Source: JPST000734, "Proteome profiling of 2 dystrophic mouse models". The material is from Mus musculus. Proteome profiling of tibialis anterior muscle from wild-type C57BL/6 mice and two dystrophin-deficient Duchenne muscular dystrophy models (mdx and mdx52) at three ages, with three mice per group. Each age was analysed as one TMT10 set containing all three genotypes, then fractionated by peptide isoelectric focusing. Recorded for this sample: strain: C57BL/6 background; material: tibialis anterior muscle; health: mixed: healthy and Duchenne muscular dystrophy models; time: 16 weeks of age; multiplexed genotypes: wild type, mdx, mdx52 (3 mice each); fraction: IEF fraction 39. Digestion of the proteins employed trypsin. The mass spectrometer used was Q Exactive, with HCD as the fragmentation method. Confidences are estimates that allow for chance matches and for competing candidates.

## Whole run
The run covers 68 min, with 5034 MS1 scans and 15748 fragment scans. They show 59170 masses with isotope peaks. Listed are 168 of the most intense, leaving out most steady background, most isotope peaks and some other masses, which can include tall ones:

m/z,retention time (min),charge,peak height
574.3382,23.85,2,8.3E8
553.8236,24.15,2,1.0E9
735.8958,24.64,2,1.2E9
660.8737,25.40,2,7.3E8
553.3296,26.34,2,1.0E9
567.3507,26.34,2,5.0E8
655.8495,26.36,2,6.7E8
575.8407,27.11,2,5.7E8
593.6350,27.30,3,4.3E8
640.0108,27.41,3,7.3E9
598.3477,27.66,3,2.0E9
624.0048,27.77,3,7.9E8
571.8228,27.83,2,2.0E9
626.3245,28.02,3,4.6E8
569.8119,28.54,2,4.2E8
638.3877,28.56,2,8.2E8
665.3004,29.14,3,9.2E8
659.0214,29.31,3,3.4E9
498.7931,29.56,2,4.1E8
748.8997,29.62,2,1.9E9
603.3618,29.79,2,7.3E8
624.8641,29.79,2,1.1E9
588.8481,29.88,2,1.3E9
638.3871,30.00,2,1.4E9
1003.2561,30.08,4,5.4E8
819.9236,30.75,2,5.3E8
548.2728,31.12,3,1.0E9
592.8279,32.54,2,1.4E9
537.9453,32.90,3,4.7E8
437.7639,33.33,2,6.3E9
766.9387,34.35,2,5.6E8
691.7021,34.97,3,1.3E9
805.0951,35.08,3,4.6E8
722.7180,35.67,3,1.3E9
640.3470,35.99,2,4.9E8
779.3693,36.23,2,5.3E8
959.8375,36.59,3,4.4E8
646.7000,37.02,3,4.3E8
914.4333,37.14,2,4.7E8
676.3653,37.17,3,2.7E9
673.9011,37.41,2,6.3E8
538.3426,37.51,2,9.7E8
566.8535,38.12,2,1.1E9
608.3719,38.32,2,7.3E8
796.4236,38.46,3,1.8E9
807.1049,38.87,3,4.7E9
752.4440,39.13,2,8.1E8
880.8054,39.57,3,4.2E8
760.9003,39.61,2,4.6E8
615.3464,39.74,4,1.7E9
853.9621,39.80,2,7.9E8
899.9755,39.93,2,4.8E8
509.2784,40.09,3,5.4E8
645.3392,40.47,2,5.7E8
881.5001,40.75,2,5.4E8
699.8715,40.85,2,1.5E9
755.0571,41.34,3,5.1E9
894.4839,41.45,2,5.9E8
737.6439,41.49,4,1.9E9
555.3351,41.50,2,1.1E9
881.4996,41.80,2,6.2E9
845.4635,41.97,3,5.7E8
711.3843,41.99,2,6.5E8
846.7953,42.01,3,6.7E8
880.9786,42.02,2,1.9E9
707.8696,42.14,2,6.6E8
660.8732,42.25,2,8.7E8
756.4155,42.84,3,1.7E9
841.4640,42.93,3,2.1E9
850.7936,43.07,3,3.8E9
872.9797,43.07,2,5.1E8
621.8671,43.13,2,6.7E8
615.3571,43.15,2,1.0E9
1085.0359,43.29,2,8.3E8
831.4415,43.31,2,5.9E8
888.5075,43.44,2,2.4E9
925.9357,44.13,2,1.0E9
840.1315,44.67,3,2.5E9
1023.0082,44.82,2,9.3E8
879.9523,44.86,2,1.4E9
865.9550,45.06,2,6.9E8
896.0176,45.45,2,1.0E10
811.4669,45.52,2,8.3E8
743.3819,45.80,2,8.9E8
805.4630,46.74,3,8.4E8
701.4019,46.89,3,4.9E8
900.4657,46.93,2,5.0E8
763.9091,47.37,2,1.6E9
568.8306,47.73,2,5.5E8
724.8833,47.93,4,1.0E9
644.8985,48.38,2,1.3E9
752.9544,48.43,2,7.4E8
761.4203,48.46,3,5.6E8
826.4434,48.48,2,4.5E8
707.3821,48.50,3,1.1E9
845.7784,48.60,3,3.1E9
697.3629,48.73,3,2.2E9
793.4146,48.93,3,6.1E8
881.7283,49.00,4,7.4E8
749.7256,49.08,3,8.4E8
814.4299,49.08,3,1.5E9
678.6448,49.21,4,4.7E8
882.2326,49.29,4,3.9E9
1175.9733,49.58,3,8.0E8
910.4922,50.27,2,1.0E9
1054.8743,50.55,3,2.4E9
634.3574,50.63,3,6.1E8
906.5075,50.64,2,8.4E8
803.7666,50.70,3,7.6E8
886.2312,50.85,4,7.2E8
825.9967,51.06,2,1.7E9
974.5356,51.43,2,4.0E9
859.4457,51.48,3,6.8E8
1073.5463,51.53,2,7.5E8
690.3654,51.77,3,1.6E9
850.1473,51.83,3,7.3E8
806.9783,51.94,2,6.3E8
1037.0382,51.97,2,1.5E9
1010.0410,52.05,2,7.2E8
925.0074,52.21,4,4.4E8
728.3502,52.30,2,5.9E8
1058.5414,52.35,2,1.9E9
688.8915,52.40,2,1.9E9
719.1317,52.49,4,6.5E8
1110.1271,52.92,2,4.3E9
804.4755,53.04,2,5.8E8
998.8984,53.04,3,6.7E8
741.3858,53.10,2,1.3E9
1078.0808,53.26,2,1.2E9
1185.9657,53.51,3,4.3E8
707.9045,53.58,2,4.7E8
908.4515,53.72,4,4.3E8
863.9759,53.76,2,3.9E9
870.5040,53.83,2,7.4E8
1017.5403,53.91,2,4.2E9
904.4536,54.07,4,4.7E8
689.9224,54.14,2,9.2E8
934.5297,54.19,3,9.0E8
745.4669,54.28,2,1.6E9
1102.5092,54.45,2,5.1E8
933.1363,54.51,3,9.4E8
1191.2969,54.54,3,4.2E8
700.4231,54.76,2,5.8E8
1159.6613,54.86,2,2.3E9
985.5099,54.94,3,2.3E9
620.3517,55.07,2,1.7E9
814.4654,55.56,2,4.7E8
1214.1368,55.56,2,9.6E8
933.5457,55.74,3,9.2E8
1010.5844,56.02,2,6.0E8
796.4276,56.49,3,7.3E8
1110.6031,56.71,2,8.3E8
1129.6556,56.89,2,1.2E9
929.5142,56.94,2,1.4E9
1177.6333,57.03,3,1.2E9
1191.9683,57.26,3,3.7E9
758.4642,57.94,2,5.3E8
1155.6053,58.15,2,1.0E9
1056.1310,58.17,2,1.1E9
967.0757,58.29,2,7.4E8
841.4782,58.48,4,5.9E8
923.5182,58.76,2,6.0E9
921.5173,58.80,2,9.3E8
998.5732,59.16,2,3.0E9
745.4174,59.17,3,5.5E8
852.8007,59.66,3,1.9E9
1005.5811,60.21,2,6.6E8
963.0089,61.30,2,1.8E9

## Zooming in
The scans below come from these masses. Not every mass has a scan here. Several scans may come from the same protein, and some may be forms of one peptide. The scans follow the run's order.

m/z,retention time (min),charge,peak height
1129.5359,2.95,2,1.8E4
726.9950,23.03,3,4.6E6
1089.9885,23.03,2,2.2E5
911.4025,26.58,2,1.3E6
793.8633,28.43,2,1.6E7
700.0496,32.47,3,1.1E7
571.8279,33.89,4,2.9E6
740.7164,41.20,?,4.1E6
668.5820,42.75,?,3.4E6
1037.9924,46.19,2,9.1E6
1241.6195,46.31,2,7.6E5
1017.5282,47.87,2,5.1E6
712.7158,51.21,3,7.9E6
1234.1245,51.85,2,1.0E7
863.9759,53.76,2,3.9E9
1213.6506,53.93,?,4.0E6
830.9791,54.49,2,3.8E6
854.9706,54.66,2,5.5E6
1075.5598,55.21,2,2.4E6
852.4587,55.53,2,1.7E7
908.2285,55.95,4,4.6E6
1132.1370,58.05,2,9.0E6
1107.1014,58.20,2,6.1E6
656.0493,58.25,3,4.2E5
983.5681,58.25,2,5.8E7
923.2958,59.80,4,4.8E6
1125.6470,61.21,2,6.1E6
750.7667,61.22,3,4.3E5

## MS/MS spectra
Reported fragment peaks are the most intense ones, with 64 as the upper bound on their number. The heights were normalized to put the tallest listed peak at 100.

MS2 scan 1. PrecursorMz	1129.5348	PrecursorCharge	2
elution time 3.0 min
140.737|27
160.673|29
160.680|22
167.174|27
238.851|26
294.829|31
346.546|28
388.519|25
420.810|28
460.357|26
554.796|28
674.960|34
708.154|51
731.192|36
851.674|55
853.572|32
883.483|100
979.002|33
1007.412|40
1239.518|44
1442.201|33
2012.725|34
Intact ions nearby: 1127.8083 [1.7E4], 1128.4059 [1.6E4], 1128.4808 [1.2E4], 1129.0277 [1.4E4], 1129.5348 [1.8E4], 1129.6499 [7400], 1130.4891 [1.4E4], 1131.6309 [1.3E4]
Interpretation: no peptide assigned

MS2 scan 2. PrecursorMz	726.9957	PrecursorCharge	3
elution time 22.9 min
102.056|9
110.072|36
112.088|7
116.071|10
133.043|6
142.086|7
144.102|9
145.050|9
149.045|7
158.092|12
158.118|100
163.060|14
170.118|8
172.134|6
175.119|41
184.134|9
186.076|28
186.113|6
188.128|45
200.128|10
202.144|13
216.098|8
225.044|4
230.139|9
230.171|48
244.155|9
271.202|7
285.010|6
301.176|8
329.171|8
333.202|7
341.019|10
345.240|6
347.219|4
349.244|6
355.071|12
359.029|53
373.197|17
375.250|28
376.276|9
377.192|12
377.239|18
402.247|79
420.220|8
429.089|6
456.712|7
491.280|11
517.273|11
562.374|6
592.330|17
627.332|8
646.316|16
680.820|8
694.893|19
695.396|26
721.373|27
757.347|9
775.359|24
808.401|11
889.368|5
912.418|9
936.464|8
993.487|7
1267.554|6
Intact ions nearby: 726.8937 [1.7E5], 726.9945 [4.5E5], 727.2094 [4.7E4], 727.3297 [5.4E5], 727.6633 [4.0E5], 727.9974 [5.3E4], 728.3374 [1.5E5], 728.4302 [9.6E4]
Interpretation: [TMT6plex]-FNTESQGC[Carbamidomethyl]NHEEDAGVR
Estimated confidence: 0.99
Marked peaks: 102.056 immonium E; 110.072 immonium H; 112.088 immonium R-NH3; 133.043 immonium C(cam); 158.092 y_1-NH3; 175.119 y_1; 230.171 tag ion; 349.244 a_1; 377.239 b_1; 402.247 y_4; 456.712 y_8++; 491.280 b_2; 517.273 y_5; 592.330 b_3; 646.316 y_6; 721.373 b_4; 757.347 y_7-H2O; 775.359 y_7; 808.401 b_5; 889.368 b_13++; 912.418 y_8; 936.464 b_6; 993.487 b_7; 1267.554 b_9

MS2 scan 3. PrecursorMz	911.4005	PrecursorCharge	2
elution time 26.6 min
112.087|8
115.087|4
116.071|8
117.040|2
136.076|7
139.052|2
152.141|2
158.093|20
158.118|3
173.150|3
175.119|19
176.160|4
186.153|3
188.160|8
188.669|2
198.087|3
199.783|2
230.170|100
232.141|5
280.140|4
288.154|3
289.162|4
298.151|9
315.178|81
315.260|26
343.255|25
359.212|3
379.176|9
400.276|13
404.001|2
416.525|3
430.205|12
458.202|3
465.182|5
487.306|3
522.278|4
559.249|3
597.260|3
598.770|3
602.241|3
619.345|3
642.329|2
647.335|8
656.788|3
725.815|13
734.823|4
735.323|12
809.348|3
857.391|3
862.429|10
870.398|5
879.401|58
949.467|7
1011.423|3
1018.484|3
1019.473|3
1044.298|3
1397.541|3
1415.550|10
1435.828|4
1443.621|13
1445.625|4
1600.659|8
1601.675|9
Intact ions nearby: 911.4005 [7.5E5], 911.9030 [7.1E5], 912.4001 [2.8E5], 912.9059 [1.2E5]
Interpretation: [TMT6plex]-IGSC[Carbamidomethyl]TNSSYEDM[Oxidation]GR
Estimated confidence: 0.99
Marked peaks: 112.087 immonium R-NH3; 136.076 immonium Y; 158.093 y_1-NH3; 175.119 y_1; 230.170 tag ion; 232.141 y_2; 315.178 y_3-CH4SO; 315.260 a_1; 343.255 b_1; 379.176 y_3; 400.276 b_2; 430.205 y_4-CH4SO; 487.306 b_3; 559.249 y_5-CH4SO; 619.345 a_4; 647.335 b_4; 809.348 y_7-CH4SO; 862.429 b_6; 879.401 p-CH4SO++; 949.467 b_7; 1018.484 b_8-H2O; 1019.473 b_8-NH3; 1415.550 y_13-CH4SO; 1443.621 b_11

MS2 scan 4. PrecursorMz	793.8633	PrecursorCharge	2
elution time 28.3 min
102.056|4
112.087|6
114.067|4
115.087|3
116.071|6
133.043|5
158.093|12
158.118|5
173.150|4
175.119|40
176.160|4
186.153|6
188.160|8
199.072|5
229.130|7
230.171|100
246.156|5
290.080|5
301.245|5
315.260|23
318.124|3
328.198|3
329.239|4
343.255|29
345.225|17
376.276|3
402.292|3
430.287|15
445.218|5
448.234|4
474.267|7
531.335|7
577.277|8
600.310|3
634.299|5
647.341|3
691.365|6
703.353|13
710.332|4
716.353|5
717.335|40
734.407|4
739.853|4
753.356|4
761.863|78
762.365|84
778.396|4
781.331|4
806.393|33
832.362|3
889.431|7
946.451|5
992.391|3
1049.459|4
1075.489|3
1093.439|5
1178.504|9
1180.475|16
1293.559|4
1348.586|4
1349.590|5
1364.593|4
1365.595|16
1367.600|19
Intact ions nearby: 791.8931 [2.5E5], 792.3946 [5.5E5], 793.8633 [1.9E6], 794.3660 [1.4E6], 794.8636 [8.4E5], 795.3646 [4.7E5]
Interpretation: [TMT6plex]-LSTC[Carbamidomethyl]DM[Oxidation]C[Carbamidomethyl]EVAR
Estimated confidence: 0.99
Marked peaks: 102.056 immonium E; 112.087 immonium R-NH3; 133.043 immonium C(cam); 158.093 y_1-NH3; 175.119 y_1; 229.130 y_2-NH3; 230.171 tag ion; 246.156 y_2; 315.260 a_1; 328.198 y_3-NH3; 343.255 b_1; 345.225 y_3; 402.292 a_2; 430.287 b_2; 474.267 y_4; 531.335 b_3; 634.299 y_5; 691.365 b_4; 717.335 y_6-CH4SO; 761.863 p-CH4SO++; 762.365 p-CH4SO++ M+1; 778.396 a_5; 781.331 y_6; 806.393 b_5; 832.362 y_7-CH4SO; 889.431 b_6-CH4SO; 992.391 y_8-CH4SO; 1049.459 b_7-CH4SO; 1093.439 y_9-CH4SO; 1178.504 b_8-CH4SO; 1180.475 y_10-CH4SO

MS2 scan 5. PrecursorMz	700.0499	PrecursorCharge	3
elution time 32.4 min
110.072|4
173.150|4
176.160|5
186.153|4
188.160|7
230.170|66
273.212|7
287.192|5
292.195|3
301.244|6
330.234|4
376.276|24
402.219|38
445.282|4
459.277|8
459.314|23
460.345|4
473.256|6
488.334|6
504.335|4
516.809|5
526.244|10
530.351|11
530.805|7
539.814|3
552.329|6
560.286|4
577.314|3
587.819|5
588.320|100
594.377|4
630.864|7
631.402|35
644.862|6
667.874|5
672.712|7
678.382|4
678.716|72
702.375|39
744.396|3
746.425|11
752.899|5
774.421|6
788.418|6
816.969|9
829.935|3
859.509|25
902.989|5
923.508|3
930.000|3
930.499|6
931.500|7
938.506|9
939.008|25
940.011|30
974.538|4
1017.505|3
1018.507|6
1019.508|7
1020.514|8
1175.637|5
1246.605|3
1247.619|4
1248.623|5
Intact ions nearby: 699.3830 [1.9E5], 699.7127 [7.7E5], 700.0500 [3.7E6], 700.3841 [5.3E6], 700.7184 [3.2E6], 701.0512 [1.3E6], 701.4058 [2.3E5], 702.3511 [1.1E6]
Interpretation: [TMT6plex]-GDASK[TMT6plex]E[Methyl]DIDTAM[Oxidation]K[TMT6plex]
Estimated confidence: 0.90
Marked peaks: 230.170 tag ion; 287.192 b_1; 376.276 y_1; 402.219 b_2; 459.277 b_5++; 459.314 y_2-CH4SO; 473.256 b_3; 530.351 y_3-CH4SO; 530.805 b_6++; 560.286 b_4; 588.320 b_7++; 631.402 y_4-CH4SO; 644.862 b_8++; 678.716 p-CH4SO+++; 702.375 b_9++; 746.425 y_5-CH4SO; 752.899 b_10++; 788.418 b_11++; 859.509 y_6-CH4SO; 923.508 y_6; 974.538 y_7-CH4SO; 1175.637 b_7

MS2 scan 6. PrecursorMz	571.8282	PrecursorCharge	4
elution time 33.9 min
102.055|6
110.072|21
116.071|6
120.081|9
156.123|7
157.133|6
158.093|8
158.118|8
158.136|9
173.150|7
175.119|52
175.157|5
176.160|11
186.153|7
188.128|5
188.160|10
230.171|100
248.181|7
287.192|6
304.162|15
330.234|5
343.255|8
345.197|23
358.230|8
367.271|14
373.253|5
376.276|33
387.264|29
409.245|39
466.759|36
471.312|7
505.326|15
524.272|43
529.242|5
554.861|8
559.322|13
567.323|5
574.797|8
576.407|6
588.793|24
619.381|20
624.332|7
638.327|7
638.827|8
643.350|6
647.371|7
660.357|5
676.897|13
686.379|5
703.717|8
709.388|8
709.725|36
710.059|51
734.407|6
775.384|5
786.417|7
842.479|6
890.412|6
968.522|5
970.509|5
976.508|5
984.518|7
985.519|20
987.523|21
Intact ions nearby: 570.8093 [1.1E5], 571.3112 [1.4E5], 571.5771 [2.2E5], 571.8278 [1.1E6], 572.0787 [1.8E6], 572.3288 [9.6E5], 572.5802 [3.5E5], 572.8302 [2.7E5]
Interpretation: [TMT6plex]-DK[TMT6plex]DDDEVFEK[TMT6plex]K[TMT6plex]
Estimated confidence: 0.99
Marked peaks: 102.055 immonium E; 120.081 immonium F; 230.171 tag ion; 345.197 b_1; 367.271 y_2++; 376.276 y_1; 409.245 b_3++; 466.759 b_4++; 505.326 y_4++; 524.272 b_5++; 554.861 y_5++; 567.323 p-H2O++++; 588.793 b_6++; 619.381 y_6++; 638.327 b_7++; 638.827 b_7++ M+1; 647.371 y_10+++; 676.897 y_7++; 734.407 y_8++

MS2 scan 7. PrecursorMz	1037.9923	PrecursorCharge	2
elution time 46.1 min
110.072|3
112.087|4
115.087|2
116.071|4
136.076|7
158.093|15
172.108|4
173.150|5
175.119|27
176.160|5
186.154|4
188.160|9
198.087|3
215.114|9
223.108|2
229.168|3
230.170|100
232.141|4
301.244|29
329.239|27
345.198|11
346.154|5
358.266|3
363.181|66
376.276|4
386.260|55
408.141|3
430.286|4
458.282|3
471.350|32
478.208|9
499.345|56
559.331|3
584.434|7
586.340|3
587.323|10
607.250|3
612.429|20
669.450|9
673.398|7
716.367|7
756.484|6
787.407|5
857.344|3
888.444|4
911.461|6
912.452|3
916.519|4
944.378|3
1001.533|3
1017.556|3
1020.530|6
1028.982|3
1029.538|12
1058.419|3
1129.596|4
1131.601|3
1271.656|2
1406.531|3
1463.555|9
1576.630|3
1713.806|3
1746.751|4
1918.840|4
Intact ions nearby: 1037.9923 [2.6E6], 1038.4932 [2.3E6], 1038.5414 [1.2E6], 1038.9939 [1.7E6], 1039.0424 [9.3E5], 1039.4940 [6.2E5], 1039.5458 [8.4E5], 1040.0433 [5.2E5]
Interpretation: [TMT6plex]-VGLIGSC[Carbamidomethyl]TNSSYEDMGR
Estimated confidence: 0.99
Marked peaks: 112.087 immonium R-NH3; 136.076 immonium Y; 158.093 y_1-NH3; 175.119 y_1; 215.114 y_2-NH3; 230.170 tag ion; 232.141 y_2; 301.244 a_1; 329.239 b_1; 346.154 y_3-NH3; 358.266 a_2; 363.181 y_3; 386.260 b_2; 408.141 int(YED); 471.350 a_3; 478.208 y_4; 499.345 b_3; 584.434 a_4; 607.250 y_5; 612.429 b_4; 669.450 b_5; 756.484 b_6; 857.344 y_7; 916.519 b_7; 944.378 y_8; 1017.556 b_8; 1028.982 p-H2O++; 1058.419 y_9; 1131.601 b_9; 1406.531 y_12; 1463.555 y_13; 1576.630 y_14; 1746.751 y_16

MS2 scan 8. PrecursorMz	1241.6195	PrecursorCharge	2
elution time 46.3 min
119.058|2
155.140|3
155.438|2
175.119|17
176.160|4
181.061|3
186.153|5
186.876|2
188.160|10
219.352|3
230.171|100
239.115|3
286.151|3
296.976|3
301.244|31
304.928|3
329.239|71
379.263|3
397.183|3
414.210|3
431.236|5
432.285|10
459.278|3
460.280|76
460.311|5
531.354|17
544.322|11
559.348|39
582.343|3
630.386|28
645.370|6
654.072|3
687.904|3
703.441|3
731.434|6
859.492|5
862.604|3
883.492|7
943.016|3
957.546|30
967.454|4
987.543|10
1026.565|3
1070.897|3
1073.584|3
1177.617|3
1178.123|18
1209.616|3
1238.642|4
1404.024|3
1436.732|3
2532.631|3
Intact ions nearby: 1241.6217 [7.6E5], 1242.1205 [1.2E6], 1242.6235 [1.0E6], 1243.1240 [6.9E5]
Interpretation: [TMT6plex]-VMVATQQEM[Oxidation]M[Oxidation]DAQLTLQQR
Estimated confidence: 0.99
Marked peaks: 175.119 y_1; 230.171 tag ion; 286.151 y_2-NH3; 301.244 a_1; 329.239 b_1; 414.210 y_3-NH3; 431.236 y_3; 432.285 a_2; 460.280 b_2; 531.354 a_3; 544.322 y_4; 559.348 b_3; 630.386 b_4; 645.370 y_5; 703.441 a_5; 731.434 b_5; 859.492 b_6; 957.546 y_8; 987.543 b_7; 1209.616 p-CH4SO++

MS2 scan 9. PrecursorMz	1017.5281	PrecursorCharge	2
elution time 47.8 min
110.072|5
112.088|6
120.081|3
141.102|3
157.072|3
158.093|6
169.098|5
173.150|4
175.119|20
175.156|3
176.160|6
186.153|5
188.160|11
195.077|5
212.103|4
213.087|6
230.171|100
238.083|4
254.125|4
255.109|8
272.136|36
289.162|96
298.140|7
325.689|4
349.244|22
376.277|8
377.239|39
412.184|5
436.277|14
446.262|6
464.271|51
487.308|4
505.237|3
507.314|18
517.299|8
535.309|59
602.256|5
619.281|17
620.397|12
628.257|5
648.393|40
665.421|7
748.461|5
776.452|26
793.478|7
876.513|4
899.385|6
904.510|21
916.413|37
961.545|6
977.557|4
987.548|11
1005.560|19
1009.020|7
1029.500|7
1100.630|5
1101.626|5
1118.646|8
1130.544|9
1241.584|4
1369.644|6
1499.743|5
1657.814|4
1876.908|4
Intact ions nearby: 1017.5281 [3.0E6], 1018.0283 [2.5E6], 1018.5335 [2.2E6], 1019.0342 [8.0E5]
Interpretation: [TMT6plex]-FSALQQTLPAENTDNR
Estimated confidence: 0.99
Marked peaks: 112.088 immonium R-NH3; 120.081 immonium F; 141.102 int(PA-CO); 158.093 y_1-NH3; 169.098 int(PA); 175.119 y_1; 230.171 tag ion; 272.136 y_2-NH3; 289.162 y_2; 298.140 int(PAE); 349.244 a_1; 377.239 b_1; 412.184 int(PAEN); 436.277 a_2; 446.262 b_2-H2O; 464.271 b_2; 505.237 y_4; 507.314 a_3; 517.299 b_3-H2O; 535.309 b_3; 602.256 y_5-NH3; 619.281 y_5; 620.397 a_4; 628.257 int(PAENTD); 648.393 b_4; 748.461 a_5; 776.452 b_5; 876.513 a_6; 899.385 y_8-NH3; 904.510 b_6; 916.413 y_8; 977.557 a_7; 987.548 b_7-H2O; 1005.560 b_7; 1009.020 p-NH3++; 1029.500 y_9; 1100.630 b_8-H2O; 1101.626 b_8-NH3; 1118.646 b_8; 1130.544 y_10; 1241.584 y_11-NH3; 1369.644 y_12-NH3; 1499.743 y_13; 1657.814 y_15

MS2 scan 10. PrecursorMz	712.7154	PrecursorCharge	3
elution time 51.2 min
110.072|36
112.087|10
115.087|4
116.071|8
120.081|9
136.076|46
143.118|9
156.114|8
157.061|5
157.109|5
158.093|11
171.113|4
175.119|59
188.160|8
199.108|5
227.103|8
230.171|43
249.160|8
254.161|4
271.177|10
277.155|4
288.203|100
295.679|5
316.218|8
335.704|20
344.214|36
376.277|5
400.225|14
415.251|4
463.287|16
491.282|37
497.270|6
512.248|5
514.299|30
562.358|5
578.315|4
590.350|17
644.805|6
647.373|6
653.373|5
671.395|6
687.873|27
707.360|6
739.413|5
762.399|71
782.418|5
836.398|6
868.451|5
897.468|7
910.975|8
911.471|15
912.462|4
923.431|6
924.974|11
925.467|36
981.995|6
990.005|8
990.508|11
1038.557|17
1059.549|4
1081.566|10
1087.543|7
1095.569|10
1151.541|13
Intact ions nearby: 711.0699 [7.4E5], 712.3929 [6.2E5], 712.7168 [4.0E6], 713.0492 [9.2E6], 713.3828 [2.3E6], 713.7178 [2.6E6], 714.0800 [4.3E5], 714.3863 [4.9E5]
Interpretation: [TMT6plex]-NFVGDYLGLEERPELR
Estimated confidence: 0.99
Marked peaks: 112.087 immonium R-NH3; 120.081 immonium F; 136.076 immonium Y; 143.118 int(LG-CO); 157.109 y_1-H2O; 158.093 y_1-NH3; 171.113 int(LG); 175.119 y_1; 199.108 int(PE-CO); 227.103 int(PE); 230.171 tag ion; 249.160 int(YL-CO); 254.161 int(RP); 271.177 y_2-NH3; 277.155 int(YL); 288.203 y_2; 316.218 a_1; 335.704 y_5++; 344.214 b_1; 400.225 y_6++; 463.287 a_2; 491.282 b_2; 497.270 y_4-NH3; 512.248 int(EERP); 514.299 y_4; 562.358 a_3; 590.350 b_3; 647.373 b_4; 653.373 y_5-NH3; 687.873 y_11++; 762.399 b_5; 782.418 y_6-NH3; 897.468 a_6; 924.974 b_14++; 925.467 b_6; 1038.557 b_7; 1081.566 y_9-NH3; 1095.569 b_8

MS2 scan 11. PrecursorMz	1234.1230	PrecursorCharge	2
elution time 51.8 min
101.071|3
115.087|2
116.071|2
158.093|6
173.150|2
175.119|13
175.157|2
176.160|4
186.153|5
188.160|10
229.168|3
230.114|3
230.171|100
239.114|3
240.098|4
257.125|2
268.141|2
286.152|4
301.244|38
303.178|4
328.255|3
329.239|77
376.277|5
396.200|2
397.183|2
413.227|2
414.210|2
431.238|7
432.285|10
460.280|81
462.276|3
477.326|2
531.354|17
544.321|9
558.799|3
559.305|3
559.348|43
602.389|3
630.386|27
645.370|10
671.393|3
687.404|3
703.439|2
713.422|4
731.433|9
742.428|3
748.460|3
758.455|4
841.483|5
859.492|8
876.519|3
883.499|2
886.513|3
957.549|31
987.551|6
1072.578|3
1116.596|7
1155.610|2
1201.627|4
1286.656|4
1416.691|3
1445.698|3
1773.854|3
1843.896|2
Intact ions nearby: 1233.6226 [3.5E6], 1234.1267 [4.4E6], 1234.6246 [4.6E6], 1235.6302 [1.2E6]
Interpretation: [TMT6plex]-VMVATQQEM[Oxidation]MDAQLTLQQR with an M+1 precursor
Estimated confidence: 0.50
Other possibilities: [TMT6plex]-VMVATQQEMM[Oxidation]DAQLTLQQR with an M+1 precursor (0.45)
The doubt is over which residue is modified.
Marked peaks for the first candidate: 101.071 immonium Q; 158.093 y_1-NH3; 175.119 y_1; 230.114 int(TQ); 230.171 tag ion; 257.125 int(QQ); 286.152 y_2-NH3; 301.244 a_1; 303.178 y_2; 329.239 b_1; 413.227 y_3-H2O; 414.210 y_3-NH3; 431.238 y_3; 432.285 a_2; 460.280 b_2; 531.354 a_3; 544.321 y_4; 559.348 b_3; 602.389 a_4; 630.386 b_4; 645.370 y_5; 703.439 a_5; 713.422 b_5-H2O; 731.433 b_5; 758.455 y_6; 841.483 b_6-H2O; 859.492 b_6; 886.513 y_7; 957.549 y_8; 987.551 b_7; 1072.578 y_9; 1116.596 b_8; 1201.627 p-CH4SO++; 1286.656 y_11-CH4SO; 1445.698 b_11-CH4SO; 1843.896 y_16-CH4SO

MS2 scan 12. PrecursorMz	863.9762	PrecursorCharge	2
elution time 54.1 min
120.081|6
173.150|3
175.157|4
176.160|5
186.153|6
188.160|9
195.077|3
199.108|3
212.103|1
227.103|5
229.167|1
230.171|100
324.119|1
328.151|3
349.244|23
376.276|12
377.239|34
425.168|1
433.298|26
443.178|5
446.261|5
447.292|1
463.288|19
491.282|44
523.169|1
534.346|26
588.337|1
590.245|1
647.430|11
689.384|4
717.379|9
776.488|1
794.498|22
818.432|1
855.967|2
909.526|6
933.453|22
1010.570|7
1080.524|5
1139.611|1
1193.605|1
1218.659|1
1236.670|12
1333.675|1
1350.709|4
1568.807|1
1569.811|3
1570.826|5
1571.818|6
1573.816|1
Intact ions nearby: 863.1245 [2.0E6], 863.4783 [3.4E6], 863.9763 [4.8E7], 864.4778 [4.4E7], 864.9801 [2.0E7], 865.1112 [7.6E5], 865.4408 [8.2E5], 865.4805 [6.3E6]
Interpretation: [TMT6plex]-FNPETDFLTGK[TMT6plex]
Estimated confidence: 0.99
Marked peaks: 120.081 immonium F; 199.108 int(PE-CO); 212.103 int(NP); 227.103 int(PE); 230.171 tag ion; 328.151 int(PET); 349.244 a_1; 376.276 y_1; 377.239 b_1; 433.298 y_2; 443.178 int(PETD); 446.261 y_6-H2O++; 463.288 a_2; 491.282 b_2; 534.346 y_3; 588.337 b_3; 590.245 int(PETDF); 647.430 y_4; 689.384 a_4; 717.379 b_4; 776.488 y_5-H2O; 794.498 y_5; 818.432 b_5; 909.526 y_6; 933.453 b_6; 1010.570 y_7; 1080.524 b_7; 1139.611 y_8; 1193.605 b_8; 1218.659 y_9-H2O; 1236.670 y_9; 1333.675 b_10-H2O; 1350.709 y_10

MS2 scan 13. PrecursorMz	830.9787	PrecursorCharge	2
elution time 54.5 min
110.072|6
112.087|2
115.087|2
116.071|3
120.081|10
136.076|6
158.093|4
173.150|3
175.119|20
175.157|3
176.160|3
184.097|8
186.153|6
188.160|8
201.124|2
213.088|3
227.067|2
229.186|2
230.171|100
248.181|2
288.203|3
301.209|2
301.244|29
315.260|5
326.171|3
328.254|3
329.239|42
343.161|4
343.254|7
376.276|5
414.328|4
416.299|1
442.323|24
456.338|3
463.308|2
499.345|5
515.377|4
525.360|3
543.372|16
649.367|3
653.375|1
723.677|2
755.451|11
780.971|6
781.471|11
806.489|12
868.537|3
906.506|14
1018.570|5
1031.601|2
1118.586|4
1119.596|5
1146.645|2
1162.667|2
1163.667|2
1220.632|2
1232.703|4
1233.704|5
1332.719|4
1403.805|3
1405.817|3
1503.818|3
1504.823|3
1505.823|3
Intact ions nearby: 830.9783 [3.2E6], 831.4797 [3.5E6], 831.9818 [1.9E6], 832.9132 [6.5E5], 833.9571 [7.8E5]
Interpretation: [TMT6plex]-VLTPDLYNK[Succinyl]LR
Estimated confidence: 0.80
Other possibilities: anything else (0.20)
Marked peaks: 112.087 immonium R-NH3; 136.076 immonium Y; 158.093 y_1-NH3; 175.119 y_1; 213.088 int(PD); 230.171 tag ion; 288.203 y_2; 301.244 a_1; 326.171 int(PDL); 329.239 b_1; 343.161 int(NK[Succinyl]); 414.328 a_2; 442.323 b_2; 515.377 a_3; 525.360 b_3-H2O; 543.372 b_3; 755.451 b_5; 868.537 b_6; 906.506 y_6; 1031.601 b_7; 1118.586 y_8; 1119.596 y_8 M+1; 1332.719 y_10

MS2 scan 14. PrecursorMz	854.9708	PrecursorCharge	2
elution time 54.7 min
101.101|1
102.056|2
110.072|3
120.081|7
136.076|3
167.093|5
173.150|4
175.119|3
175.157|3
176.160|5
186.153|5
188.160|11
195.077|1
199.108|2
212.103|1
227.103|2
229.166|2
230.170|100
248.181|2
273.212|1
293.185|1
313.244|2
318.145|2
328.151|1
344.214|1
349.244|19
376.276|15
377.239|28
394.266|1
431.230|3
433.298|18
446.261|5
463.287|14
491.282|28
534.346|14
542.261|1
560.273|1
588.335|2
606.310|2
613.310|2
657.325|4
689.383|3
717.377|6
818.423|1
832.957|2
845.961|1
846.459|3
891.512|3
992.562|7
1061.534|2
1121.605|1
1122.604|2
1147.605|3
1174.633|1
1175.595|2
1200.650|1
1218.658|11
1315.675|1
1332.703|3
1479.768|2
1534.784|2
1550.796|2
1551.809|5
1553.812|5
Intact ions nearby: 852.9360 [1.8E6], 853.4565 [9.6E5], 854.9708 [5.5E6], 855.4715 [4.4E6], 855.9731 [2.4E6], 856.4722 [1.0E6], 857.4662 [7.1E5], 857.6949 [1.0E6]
Relative to scan 12, this peptide measures about 18.01 Da lighter. The peaks in common include that scan's b_1, b_2, b_3, b_4, b_5, y_1, y_2 and y_3. Shifted by that mass: that scan's b_8 to 1175.595, y_6 to 891.512, y_7 to 992.562, y_8 to 1121.605, y_9 to 1218.658.
Interpretation: [TMT6plex]-FNPETD[Dehydrated]FLTGK[TMT6plex]
Estimated confidence: 0.85
Other possibilities: anything else (0.15)
Marked peaks: 102.056 immonium E; 120.081 immonium F; 199.108 int(PE-CO); 212.103 int(NP); 227.103 int(PE); 230.170 tag ion; 328.151 int(PET); 349.244 a_1; 376.276 y_1; 377.239 b_1; 433.298 y_2; 446.261 y_6++; 463.287 a_2; 491.282 b_2; 534.346 y_3; 588.335 b_3; 689.383 a_4; 717.377 b_4; 818.423 b_5; 845.961 p-H2O++; 846.459 p-NH3++; 891.512 y_6; 992.562 y_7; 1121.605 y_8; 1122.604 y_8 M+1; 1147.605 a_8; 1175.595 b_8; 1200.650 y_9-H2O; 1218.658 y_9; 1332.703 y_10

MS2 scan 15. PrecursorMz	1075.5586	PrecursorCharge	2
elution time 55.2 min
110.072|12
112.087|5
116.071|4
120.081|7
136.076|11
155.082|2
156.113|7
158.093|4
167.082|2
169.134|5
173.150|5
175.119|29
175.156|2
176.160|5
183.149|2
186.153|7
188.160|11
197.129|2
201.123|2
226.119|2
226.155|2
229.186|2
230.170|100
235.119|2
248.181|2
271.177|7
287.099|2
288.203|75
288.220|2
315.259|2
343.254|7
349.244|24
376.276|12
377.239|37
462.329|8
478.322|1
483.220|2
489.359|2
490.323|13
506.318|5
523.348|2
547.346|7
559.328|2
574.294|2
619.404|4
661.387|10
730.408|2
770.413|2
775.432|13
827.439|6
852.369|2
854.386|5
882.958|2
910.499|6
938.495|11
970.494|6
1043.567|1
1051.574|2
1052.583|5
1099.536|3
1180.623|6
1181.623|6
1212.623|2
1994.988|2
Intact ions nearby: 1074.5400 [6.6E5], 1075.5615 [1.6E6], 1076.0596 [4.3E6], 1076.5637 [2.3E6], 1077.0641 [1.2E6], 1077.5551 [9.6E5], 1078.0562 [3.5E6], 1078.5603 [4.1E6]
Interpretation: [TMT6plex]-FLGNNYLEE[Methyl]GPVGNDIR
Estimated confidence: 0.90
Marked peaks: 112.087 immonium R-NH3; 120.081 immonium F; 136.076 immonium Y; 155.082 int(GP); 158.093 y_1-NH3; 169.134 int(PV-CO); 175.119 y_1; 197.129 int(PV); 230.170 tag ion; 271.177 y_2-NH3; 287.099 int(GND); 288.203 y_2; 349.244 a_1; 377.239 b_1; 462.329 a_2; 483.220 int(PVGND); 490.323 b_2; 547.346 b_3; 574.294 y_5; 661.387 b_4; 770.413 y_7; 775.432 b_5; 827.439 y_8; 910.499 a_6; 938.495 b_6; 970.494 y_9; 1051.574 b_7; 1099.536 y_10; 1180.623 b_8; 1181.623 b_8 M+1; 1212.623 y_11

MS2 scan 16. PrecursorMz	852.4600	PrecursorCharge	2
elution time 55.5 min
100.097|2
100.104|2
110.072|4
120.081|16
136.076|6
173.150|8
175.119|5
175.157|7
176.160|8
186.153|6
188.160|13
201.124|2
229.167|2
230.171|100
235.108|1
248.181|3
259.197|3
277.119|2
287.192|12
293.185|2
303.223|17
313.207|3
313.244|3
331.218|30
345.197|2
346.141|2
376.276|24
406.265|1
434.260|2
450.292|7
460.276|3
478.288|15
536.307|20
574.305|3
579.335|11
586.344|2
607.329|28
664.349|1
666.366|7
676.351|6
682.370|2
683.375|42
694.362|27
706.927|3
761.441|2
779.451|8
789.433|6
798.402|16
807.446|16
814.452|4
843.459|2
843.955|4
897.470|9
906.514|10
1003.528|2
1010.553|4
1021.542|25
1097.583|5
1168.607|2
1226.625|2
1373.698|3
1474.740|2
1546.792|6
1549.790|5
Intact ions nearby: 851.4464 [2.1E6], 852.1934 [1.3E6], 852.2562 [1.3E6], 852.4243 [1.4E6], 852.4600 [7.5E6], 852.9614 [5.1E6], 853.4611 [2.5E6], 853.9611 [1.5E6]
Interpretation: [TMT6plex]-TFESLVDFC[Carbamidomethyl]K[TMT6plex]
Estimated confidence: 0.99
Marked peaks: 120.081 immonium F; 201.124 int(SL); 230.171 tag ion; 277.119 int(FE); 303.223 a_1; 331.218 b_1; 376.276 y_1; 450.292 a_2; 460.276 b_2-H2O; 478.288 b_2; 536.307 y_2; 579.335 a_3; 607.329 b_3; 666.366 a_4; 676.351 b_4-H2O; 683.375 y_3; 694.362 b_4; 779.451 a_5; 789.433 b_5-H2O; 798.402 y_4; 807.446 b_5; 843.459 p-H2O++; 843.955 p-H2O++ M+1; 897.470 y_5; 906.514 b_6; 1003.528 b_7-H2O; 1010.553 y_6; 1021.542 b_7; 1097.583 y_7; 1168.607 b_8; 1226.625 y_8; 1373.698 y_9

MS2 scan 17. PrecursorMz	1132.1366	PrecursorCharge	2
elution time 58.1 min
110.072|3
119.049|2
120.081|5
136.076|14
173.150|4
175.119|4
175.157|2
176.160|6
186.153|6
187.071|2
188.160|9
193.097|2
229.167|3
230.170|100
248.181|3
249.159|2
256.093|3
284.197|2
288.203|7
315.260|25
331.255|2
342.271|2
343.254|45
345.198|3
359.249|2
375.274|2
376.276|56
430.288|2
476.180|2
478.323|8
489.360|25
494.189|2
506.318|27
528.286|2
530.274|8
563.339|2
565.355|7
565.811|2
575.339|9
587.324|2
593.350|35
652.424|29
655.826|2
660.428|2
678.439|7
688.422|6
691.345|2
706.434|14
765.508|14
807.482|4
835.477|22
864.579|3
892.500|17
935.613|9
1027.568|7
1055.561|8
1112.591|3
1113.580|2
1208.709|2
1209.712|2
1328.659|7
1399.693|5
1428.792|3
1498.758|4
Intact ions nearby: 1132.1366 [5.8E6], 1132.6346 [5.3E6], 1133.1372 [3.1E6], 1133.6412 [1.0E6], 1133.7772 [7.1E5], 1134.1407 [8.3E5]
Interpretation: [TMT6plex]-LYSLEGYGTDAVIYIK[TMT6plex]
Estimated confidence: 0.99
Marked peaks: 136.076 immonium Y; 187.071 int(EG); 230.170 tag ion; 284.197 int(AVI); 315.260 a_1; 343.254 b_1; 359.249 y_1-NH3; 376.276 y_1; 478.323 a_2; 489.360 y_2; 506.318 b_2; 565.355 a_3; 575.339 b_3-H2O; 593.350 b_3; 652.424 y_3; 678.439 a_4; 688.422 b_4-H2O; 706.434 b_4; 765.508 y_4; 807.482 a_5; 835.477 b_5; 864.579 y_5; 892.500 b_6; 935.613 y_6; 1027.568 a_7; 1055.561 b_7; 1112.591 b_8; 1208.709 y_9; 1209.712 y_9 M+1; 1328.659 b_10; 1399.693 b_11; 1428.792 y_11; 1498.758 b_12

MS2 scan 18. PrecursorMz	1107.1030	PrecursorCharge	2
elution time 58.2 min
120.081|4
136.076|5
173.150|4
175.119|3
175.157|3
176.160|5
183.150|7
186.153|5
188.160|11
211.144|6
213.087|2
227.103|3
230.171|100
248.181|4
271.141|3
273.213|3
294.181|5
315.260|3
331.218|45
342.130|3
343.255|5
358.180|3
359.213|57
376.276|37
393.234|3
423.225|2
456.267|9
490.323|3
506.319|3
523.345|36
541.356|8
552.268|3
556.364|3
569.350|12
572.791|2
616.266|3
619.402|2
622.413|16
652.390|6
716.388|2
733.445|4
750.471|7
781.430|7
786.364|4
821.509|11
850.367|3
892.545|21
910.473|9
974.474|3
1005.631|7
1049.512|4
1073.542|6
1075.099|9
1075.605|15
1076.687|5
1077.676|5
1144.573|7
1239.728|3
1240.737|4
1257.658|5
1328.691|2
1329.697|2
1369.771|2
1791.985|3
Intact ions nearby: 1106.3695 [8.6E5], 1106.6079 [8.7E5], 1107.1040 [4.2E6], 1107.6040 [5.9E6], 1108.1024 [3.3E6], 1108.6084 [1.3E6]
Interpretation: [TMT6plex]-EPLM[Oxidation]EEYAIAAQVFK[TMT6plex]
Estimated confidence: 0.99
Marked peaks: 120.081 immonium F; 136.076 immonium Y; 183.150 int(PL-CO); 211.144 int(PL); 230.171 tag ion; 271.141 int(AAQ); 331.218 a_1; 358.180 int(PLM[Oxidation]); 359.213 b_1; 376.276 y_1; 456.267 b_2; 506.319 y_2-NH3; 523.345 y_2; 541.356 a_3; 569.350 b_3; 616.266 int(PLM[Oxidation]EE); 622.413 y_3; 652.390 b_4-CH4SO; 716.388 b_4; 733.445 y_4-NH3; 750.471 y_4; 781.430 b_5-CH4SO; 821.509 y_5; 892.545 y_6; 910.473 b_6-CH4SO; 974.474 b_6; 1005.631 y_7; 1073.542 b_7-CH4SO; 1075.099 p-CH4SO++; 1075.605 p-CH4SO++ M+1; 1144.573 b_8-CH4SO; 1239.728 y_9; 1240.737 y_9 M+1; 1257.658 b_9-CH4SO; 1328.691 b_10-CH4SO; 1329.697 b_10-CH4SO M+1

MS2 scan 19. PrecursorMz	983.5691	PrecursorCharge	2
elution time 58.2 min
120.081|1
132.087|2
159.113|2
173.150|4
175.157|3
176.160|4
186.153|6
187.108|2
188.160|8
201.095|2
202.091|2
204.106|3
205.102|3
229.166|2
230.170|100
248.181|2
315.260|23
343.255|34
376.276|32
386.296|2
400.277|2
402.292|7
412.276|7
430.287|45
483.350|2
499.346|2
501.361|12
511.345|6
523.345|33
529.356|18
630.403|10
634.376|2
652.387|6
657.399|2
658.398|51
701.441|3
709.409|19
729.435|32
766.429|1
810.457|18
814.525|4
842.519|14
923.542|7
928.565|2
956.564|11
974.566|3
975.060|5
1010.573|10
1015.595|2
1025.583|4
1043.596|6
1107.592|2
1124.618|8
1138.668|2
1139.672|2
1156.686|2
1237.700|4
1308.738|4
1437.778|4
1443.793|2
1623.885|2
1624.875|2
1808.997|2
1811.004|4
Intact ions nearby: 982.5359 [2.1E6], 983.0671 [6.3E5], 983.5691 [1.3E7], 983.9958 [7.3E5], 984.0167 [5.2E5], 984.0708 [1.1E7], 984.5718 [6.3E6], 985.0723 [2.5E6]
Interpretation: [TMT6plex]-LSVEALNSLTGEFK[TMT6plex]
Estimated confidence: 0.99
Marked peaks: 120.081 immonium F; 159.113 int(SV-CO); 187.108 int(SV); 230.170 tag ion; 315.260 a_1; 343.255 b_1; 376.276 y_1; 402.292 a_2; 412.276 b_2-H2O; 430.287 b_2; 501.361 a_3; 511.345 b_3-H2O; 523.345 y_2; 529.356 b_3; 630.403 a_4; 634.376 y_3-H2O; 652.387 y_3; 658.398 b_4; 701.441 a_5; 709.409 y_4; 729.435 b_5; 810.457 y_5; 814.525 a_6; 842.519 b_6; 923.542 y_6; 928.565 a_7; 956.564 b_7; 974.566 p-H2O++; 975.060 p-NH3++; 1010.573 y_7; 1015.595 a_8; 1025.583 b_8-H2O; 1043.596 b_8; 1107.592 y_8-NH3; 1124.618 y_8; 1138.668 b_9-H2O; 1139.672 b_9-H2O M+1; 1156.686 b_9; 1237.700 y_9; 1308.738 y_10; 1437.778 y_11; 1443.793 b_12; 1623.885 y_13; 1624.875 y_13 M+1

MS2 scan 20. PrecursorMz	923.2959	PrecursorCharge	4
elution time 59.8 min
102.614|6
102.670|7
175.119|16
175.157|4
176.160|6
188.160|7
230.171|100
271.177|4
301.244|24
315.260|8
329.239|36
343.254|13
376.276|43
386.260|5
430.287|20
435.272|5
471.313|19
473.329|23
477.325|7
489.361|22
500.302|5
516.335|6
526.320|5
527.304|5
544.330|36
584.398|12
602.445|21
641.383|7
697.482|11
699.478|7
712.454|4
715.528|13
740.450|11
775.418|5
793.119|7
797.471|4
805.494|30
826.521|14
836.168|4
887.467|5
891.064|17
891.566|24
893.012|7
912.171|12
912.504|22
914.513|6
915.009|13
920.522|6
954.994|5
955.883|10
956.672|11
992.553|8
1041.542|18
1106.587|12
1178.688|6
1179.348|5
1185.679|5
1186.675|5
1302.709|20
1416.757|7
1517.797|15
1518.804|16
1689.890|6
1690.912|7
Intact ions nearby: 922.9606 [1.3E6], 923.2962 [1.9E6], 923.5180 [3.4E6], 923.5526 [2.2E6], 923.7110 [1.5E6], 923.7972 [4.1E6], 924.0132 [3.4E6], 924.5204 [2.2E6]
Interpretation: [TMT6plex]-LQLLEPFDK[TMT6plex]W[Trp->Kynurenin]DGK[TMT6plex]DLEDLQILIK[TMT6plex]
Estimated confidence: 0.80
Other possibilities: anything else (0.20)
Marked peaks: 230.171 tag ion; 315.260 a_1; 343.254 b_1; 376.276 y_1; 471.313 b_2; 489.361 y_2; 584.398 b_3; 602.445 y_3; 697.482 b_4; 715.528 y_4; 793.119 b_14+++; 826.521 b_5; 912.171 b_17+++; 912.504 b_17+++ M+1; 956.672 y_6; 992.553 b_19+++; 1185.679 b_8; 1186.675 b_8 M+1

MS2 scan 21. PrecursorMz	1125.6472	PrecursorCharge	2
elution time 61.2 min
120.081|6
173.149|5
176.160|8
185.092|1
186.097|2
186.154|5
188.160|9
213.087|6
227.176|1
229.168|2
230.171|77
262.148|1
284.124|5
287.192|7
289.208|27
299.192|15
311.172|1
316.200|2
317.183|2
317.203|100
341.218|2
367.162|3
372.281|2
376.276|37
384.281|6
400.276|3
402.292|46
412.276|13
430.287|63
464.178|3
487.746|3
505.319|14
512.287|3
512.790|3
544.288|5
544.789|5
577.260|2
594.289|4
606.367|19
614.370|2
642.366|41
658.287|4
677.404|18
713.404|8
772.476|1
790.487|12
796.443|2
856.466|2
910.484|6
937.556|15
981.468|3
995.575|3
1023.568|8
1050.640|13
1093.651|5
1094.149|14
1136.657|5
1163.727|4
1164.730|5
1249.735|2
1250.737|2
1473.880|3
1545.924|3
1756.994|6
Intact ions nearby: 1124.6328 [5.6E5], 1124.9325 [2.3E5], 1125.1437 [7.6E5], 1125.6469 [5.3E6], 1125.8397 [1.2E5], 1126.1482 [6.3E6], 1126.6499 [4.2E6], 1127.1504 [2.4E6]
Interpretation: [TMT6plex]-SIPDAM[Oxidation]NLILFLATEK[TMT6plex]
Estimated confidence: 0.99
Marked peaks: 120.081 immonium F; 185.092 int(PD-CO); 213.087 int(PD); 227.176 int(LI); 230.171 tag ion; 284.124 int(PDA); 289.208 a_1; 317.203 b_1; 341.218 int(NLI); 376.276 y_1; 402.292 a_2; 412.276 b_2-H2O; 430.287 b_2; 505.319 y_2; 606.367 y_3; 614.370 a_4; 642.366 b_4; 658.287 int(PDAM[Oxidation]NL); 677.404 y_4; 713.404 b_5; 772.476 y_5-H2O; 790.487 y_5; 796.443 b_6-CH4SO; 910.484 b_7-CH4SO; 937.556 y_6; 1023.568 b_8-CH4SO; 1050.640 y_7; 1093.651 p-CH4SO++; 1136.657 b_9-CH4SO; 1163.727 y_8; 1164.730 y_8 M+1; 1249.735 b_10-CH4SO; 1250.737 b_10-CH4SO M+1; 1473.880 y_11-CH4SO

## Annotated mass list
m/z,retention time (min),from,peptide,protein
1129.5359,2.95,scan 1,unknown,-
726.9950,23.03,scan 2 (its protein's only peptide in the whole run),[TMT6plex]-FNTESQGC[Carbamidomethyl]NHEEDAGVR,Loxl2 (rests on one peptide)
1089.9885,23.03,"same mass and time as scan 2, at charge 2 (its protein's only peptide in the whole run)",[TMT6plex]-FNTESQGC[Carbamidomethyl]NHEEDAGVR,Loxl2 (rests on one peptide)
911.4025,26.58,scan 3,[TMT6plex]-IGSC[Carbamidomethyl]TNSSYEDM[Oxidation]GR,Aco2
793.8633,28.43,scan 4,[TMT6plex]-LSTC[Carbamidomethyl]DM[Oxidation]C[Carbamidomethyl]EVAR,Ampd1
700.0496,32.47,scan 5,[TMT6plex]-GDASK[TMT6plex]E[Methyl]DIDTAM[Oxidation]K[TMT6plex],Hadh
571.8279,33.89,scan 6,[TMT6plex]-DK[TMT6plex]DDDEVFEK[TMT6plex]K[TMT6plex],Eif4g1
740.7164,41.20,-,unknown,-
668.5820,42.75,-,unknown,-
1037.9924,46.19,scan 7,[TMT6plex]-VGLIGSC[Carbamidomethyl]TNSSYEDMGR,Aco2
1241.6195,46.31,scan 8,[TMT6plex]-VMVATQQEM[Oxidation]M[Oxidation]DAQLTLQQR,Ndufb7
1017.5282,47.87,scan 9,[TMT6plex]-FSALQQTLPAENTDNR,Eif4g1
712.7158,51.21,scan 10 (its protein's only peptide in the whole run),[TMT6plex]-NFVGDYLGLEERPELR,Myo1f (rests on one peptide)
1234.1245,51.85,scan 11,[TMT6plex]-VMVATQQEM[Oxidation]MDAQLTLQQR with an M+1 precursor (site uncertain),Ndufb7
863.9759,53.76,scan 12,[TMT6plex]-FNPETDFLTGK[TMT6plex],Aco2
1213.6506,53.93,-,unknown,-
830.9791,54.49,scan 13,[TMT6plex]-VLTPDLYNK[Succinyl]LR (uncertain),"Ckm, if the peptide is right"
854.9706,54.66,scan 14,[TMT6plex]-FNPETD[Dehydrated]FLTGK[TMT6plex],Aco2
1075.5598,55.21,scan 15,[TMT6plex]-FLGNNYLEE[Methyl]GPVGNDIR,Ampd1
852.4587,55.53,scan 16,[TMT6plex]-TFESLVDFC[Carbamidomethyl]K[TMT6plex],Hadh
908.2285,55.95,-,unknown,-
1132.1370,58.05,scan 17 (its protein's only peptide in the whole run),[TMT6plex]-LYSLEGYGTDAVIYIK[TMT6plex],Pdk1 (rests on one peptide)
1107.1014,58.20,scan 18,[TMT6plex]-EPLM[Oxidation]EEYAIAAQVFK[TMT6plex],Ampd1
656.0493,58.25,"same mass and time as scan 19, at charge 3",[TMT6plex]-LSVEALNSLTGEFK[TMT6plex],Ckm
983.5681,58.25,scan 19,[TMT6plex]-LSVEALNSLTGEFK[TMT6plex],Ckm
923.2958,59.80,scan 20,[TMT6plex]-LQLLEPFDK[TMT6plex]W[Trp->Kynurenin]DGK[TMT6plex]DLEDLQILIK[TMT6plex] (uncertain),"Aco2, if the peptide is right"
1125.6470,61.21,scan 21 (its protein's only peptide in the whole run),[TMT6plex]-SIPDAM[Oxidation]NLILFLATEK[TMT6plex],Lrpprc (rests on one peptide)
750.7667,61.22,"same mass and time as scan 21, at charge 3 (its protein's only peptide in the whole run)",[TMT6plex]-SIPDAM[Oxidation]NLILFLATEK[TMT6plex],Lrpprc (rests on one peptide)

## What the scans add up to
- Scans 3, 7, 12 and 14: 3 peptides of Aconitate hydratase, mitochondrial (Aco2, Q99KI0). These scans cover residues 379-395 and 507-517 of its 780 residues. Scan 20 may belong here too.
- Scans 4, 15 and 18: 3 peptides of AMP deaminase 1 (Ampd1, Q3V1D3). These scans cover residues 657-682 and 698-714 of its 745 residues.
- Scans 5 and 16: 2 peptides of Hydroxyacyl-coenzyme A dehydrogenase, mitochondrial (Hadh, Q61425). These scans cover residues 193-202 and 237-249 of its 314 residues.
- Scans 6 and 9: 2 peptides of Eukaryotic translation initiation factor 4 gamma 1 (Eif4g1, Q6NZJ6). These scans cover residues 858-868 and 1125-1140 of its 1600 residues.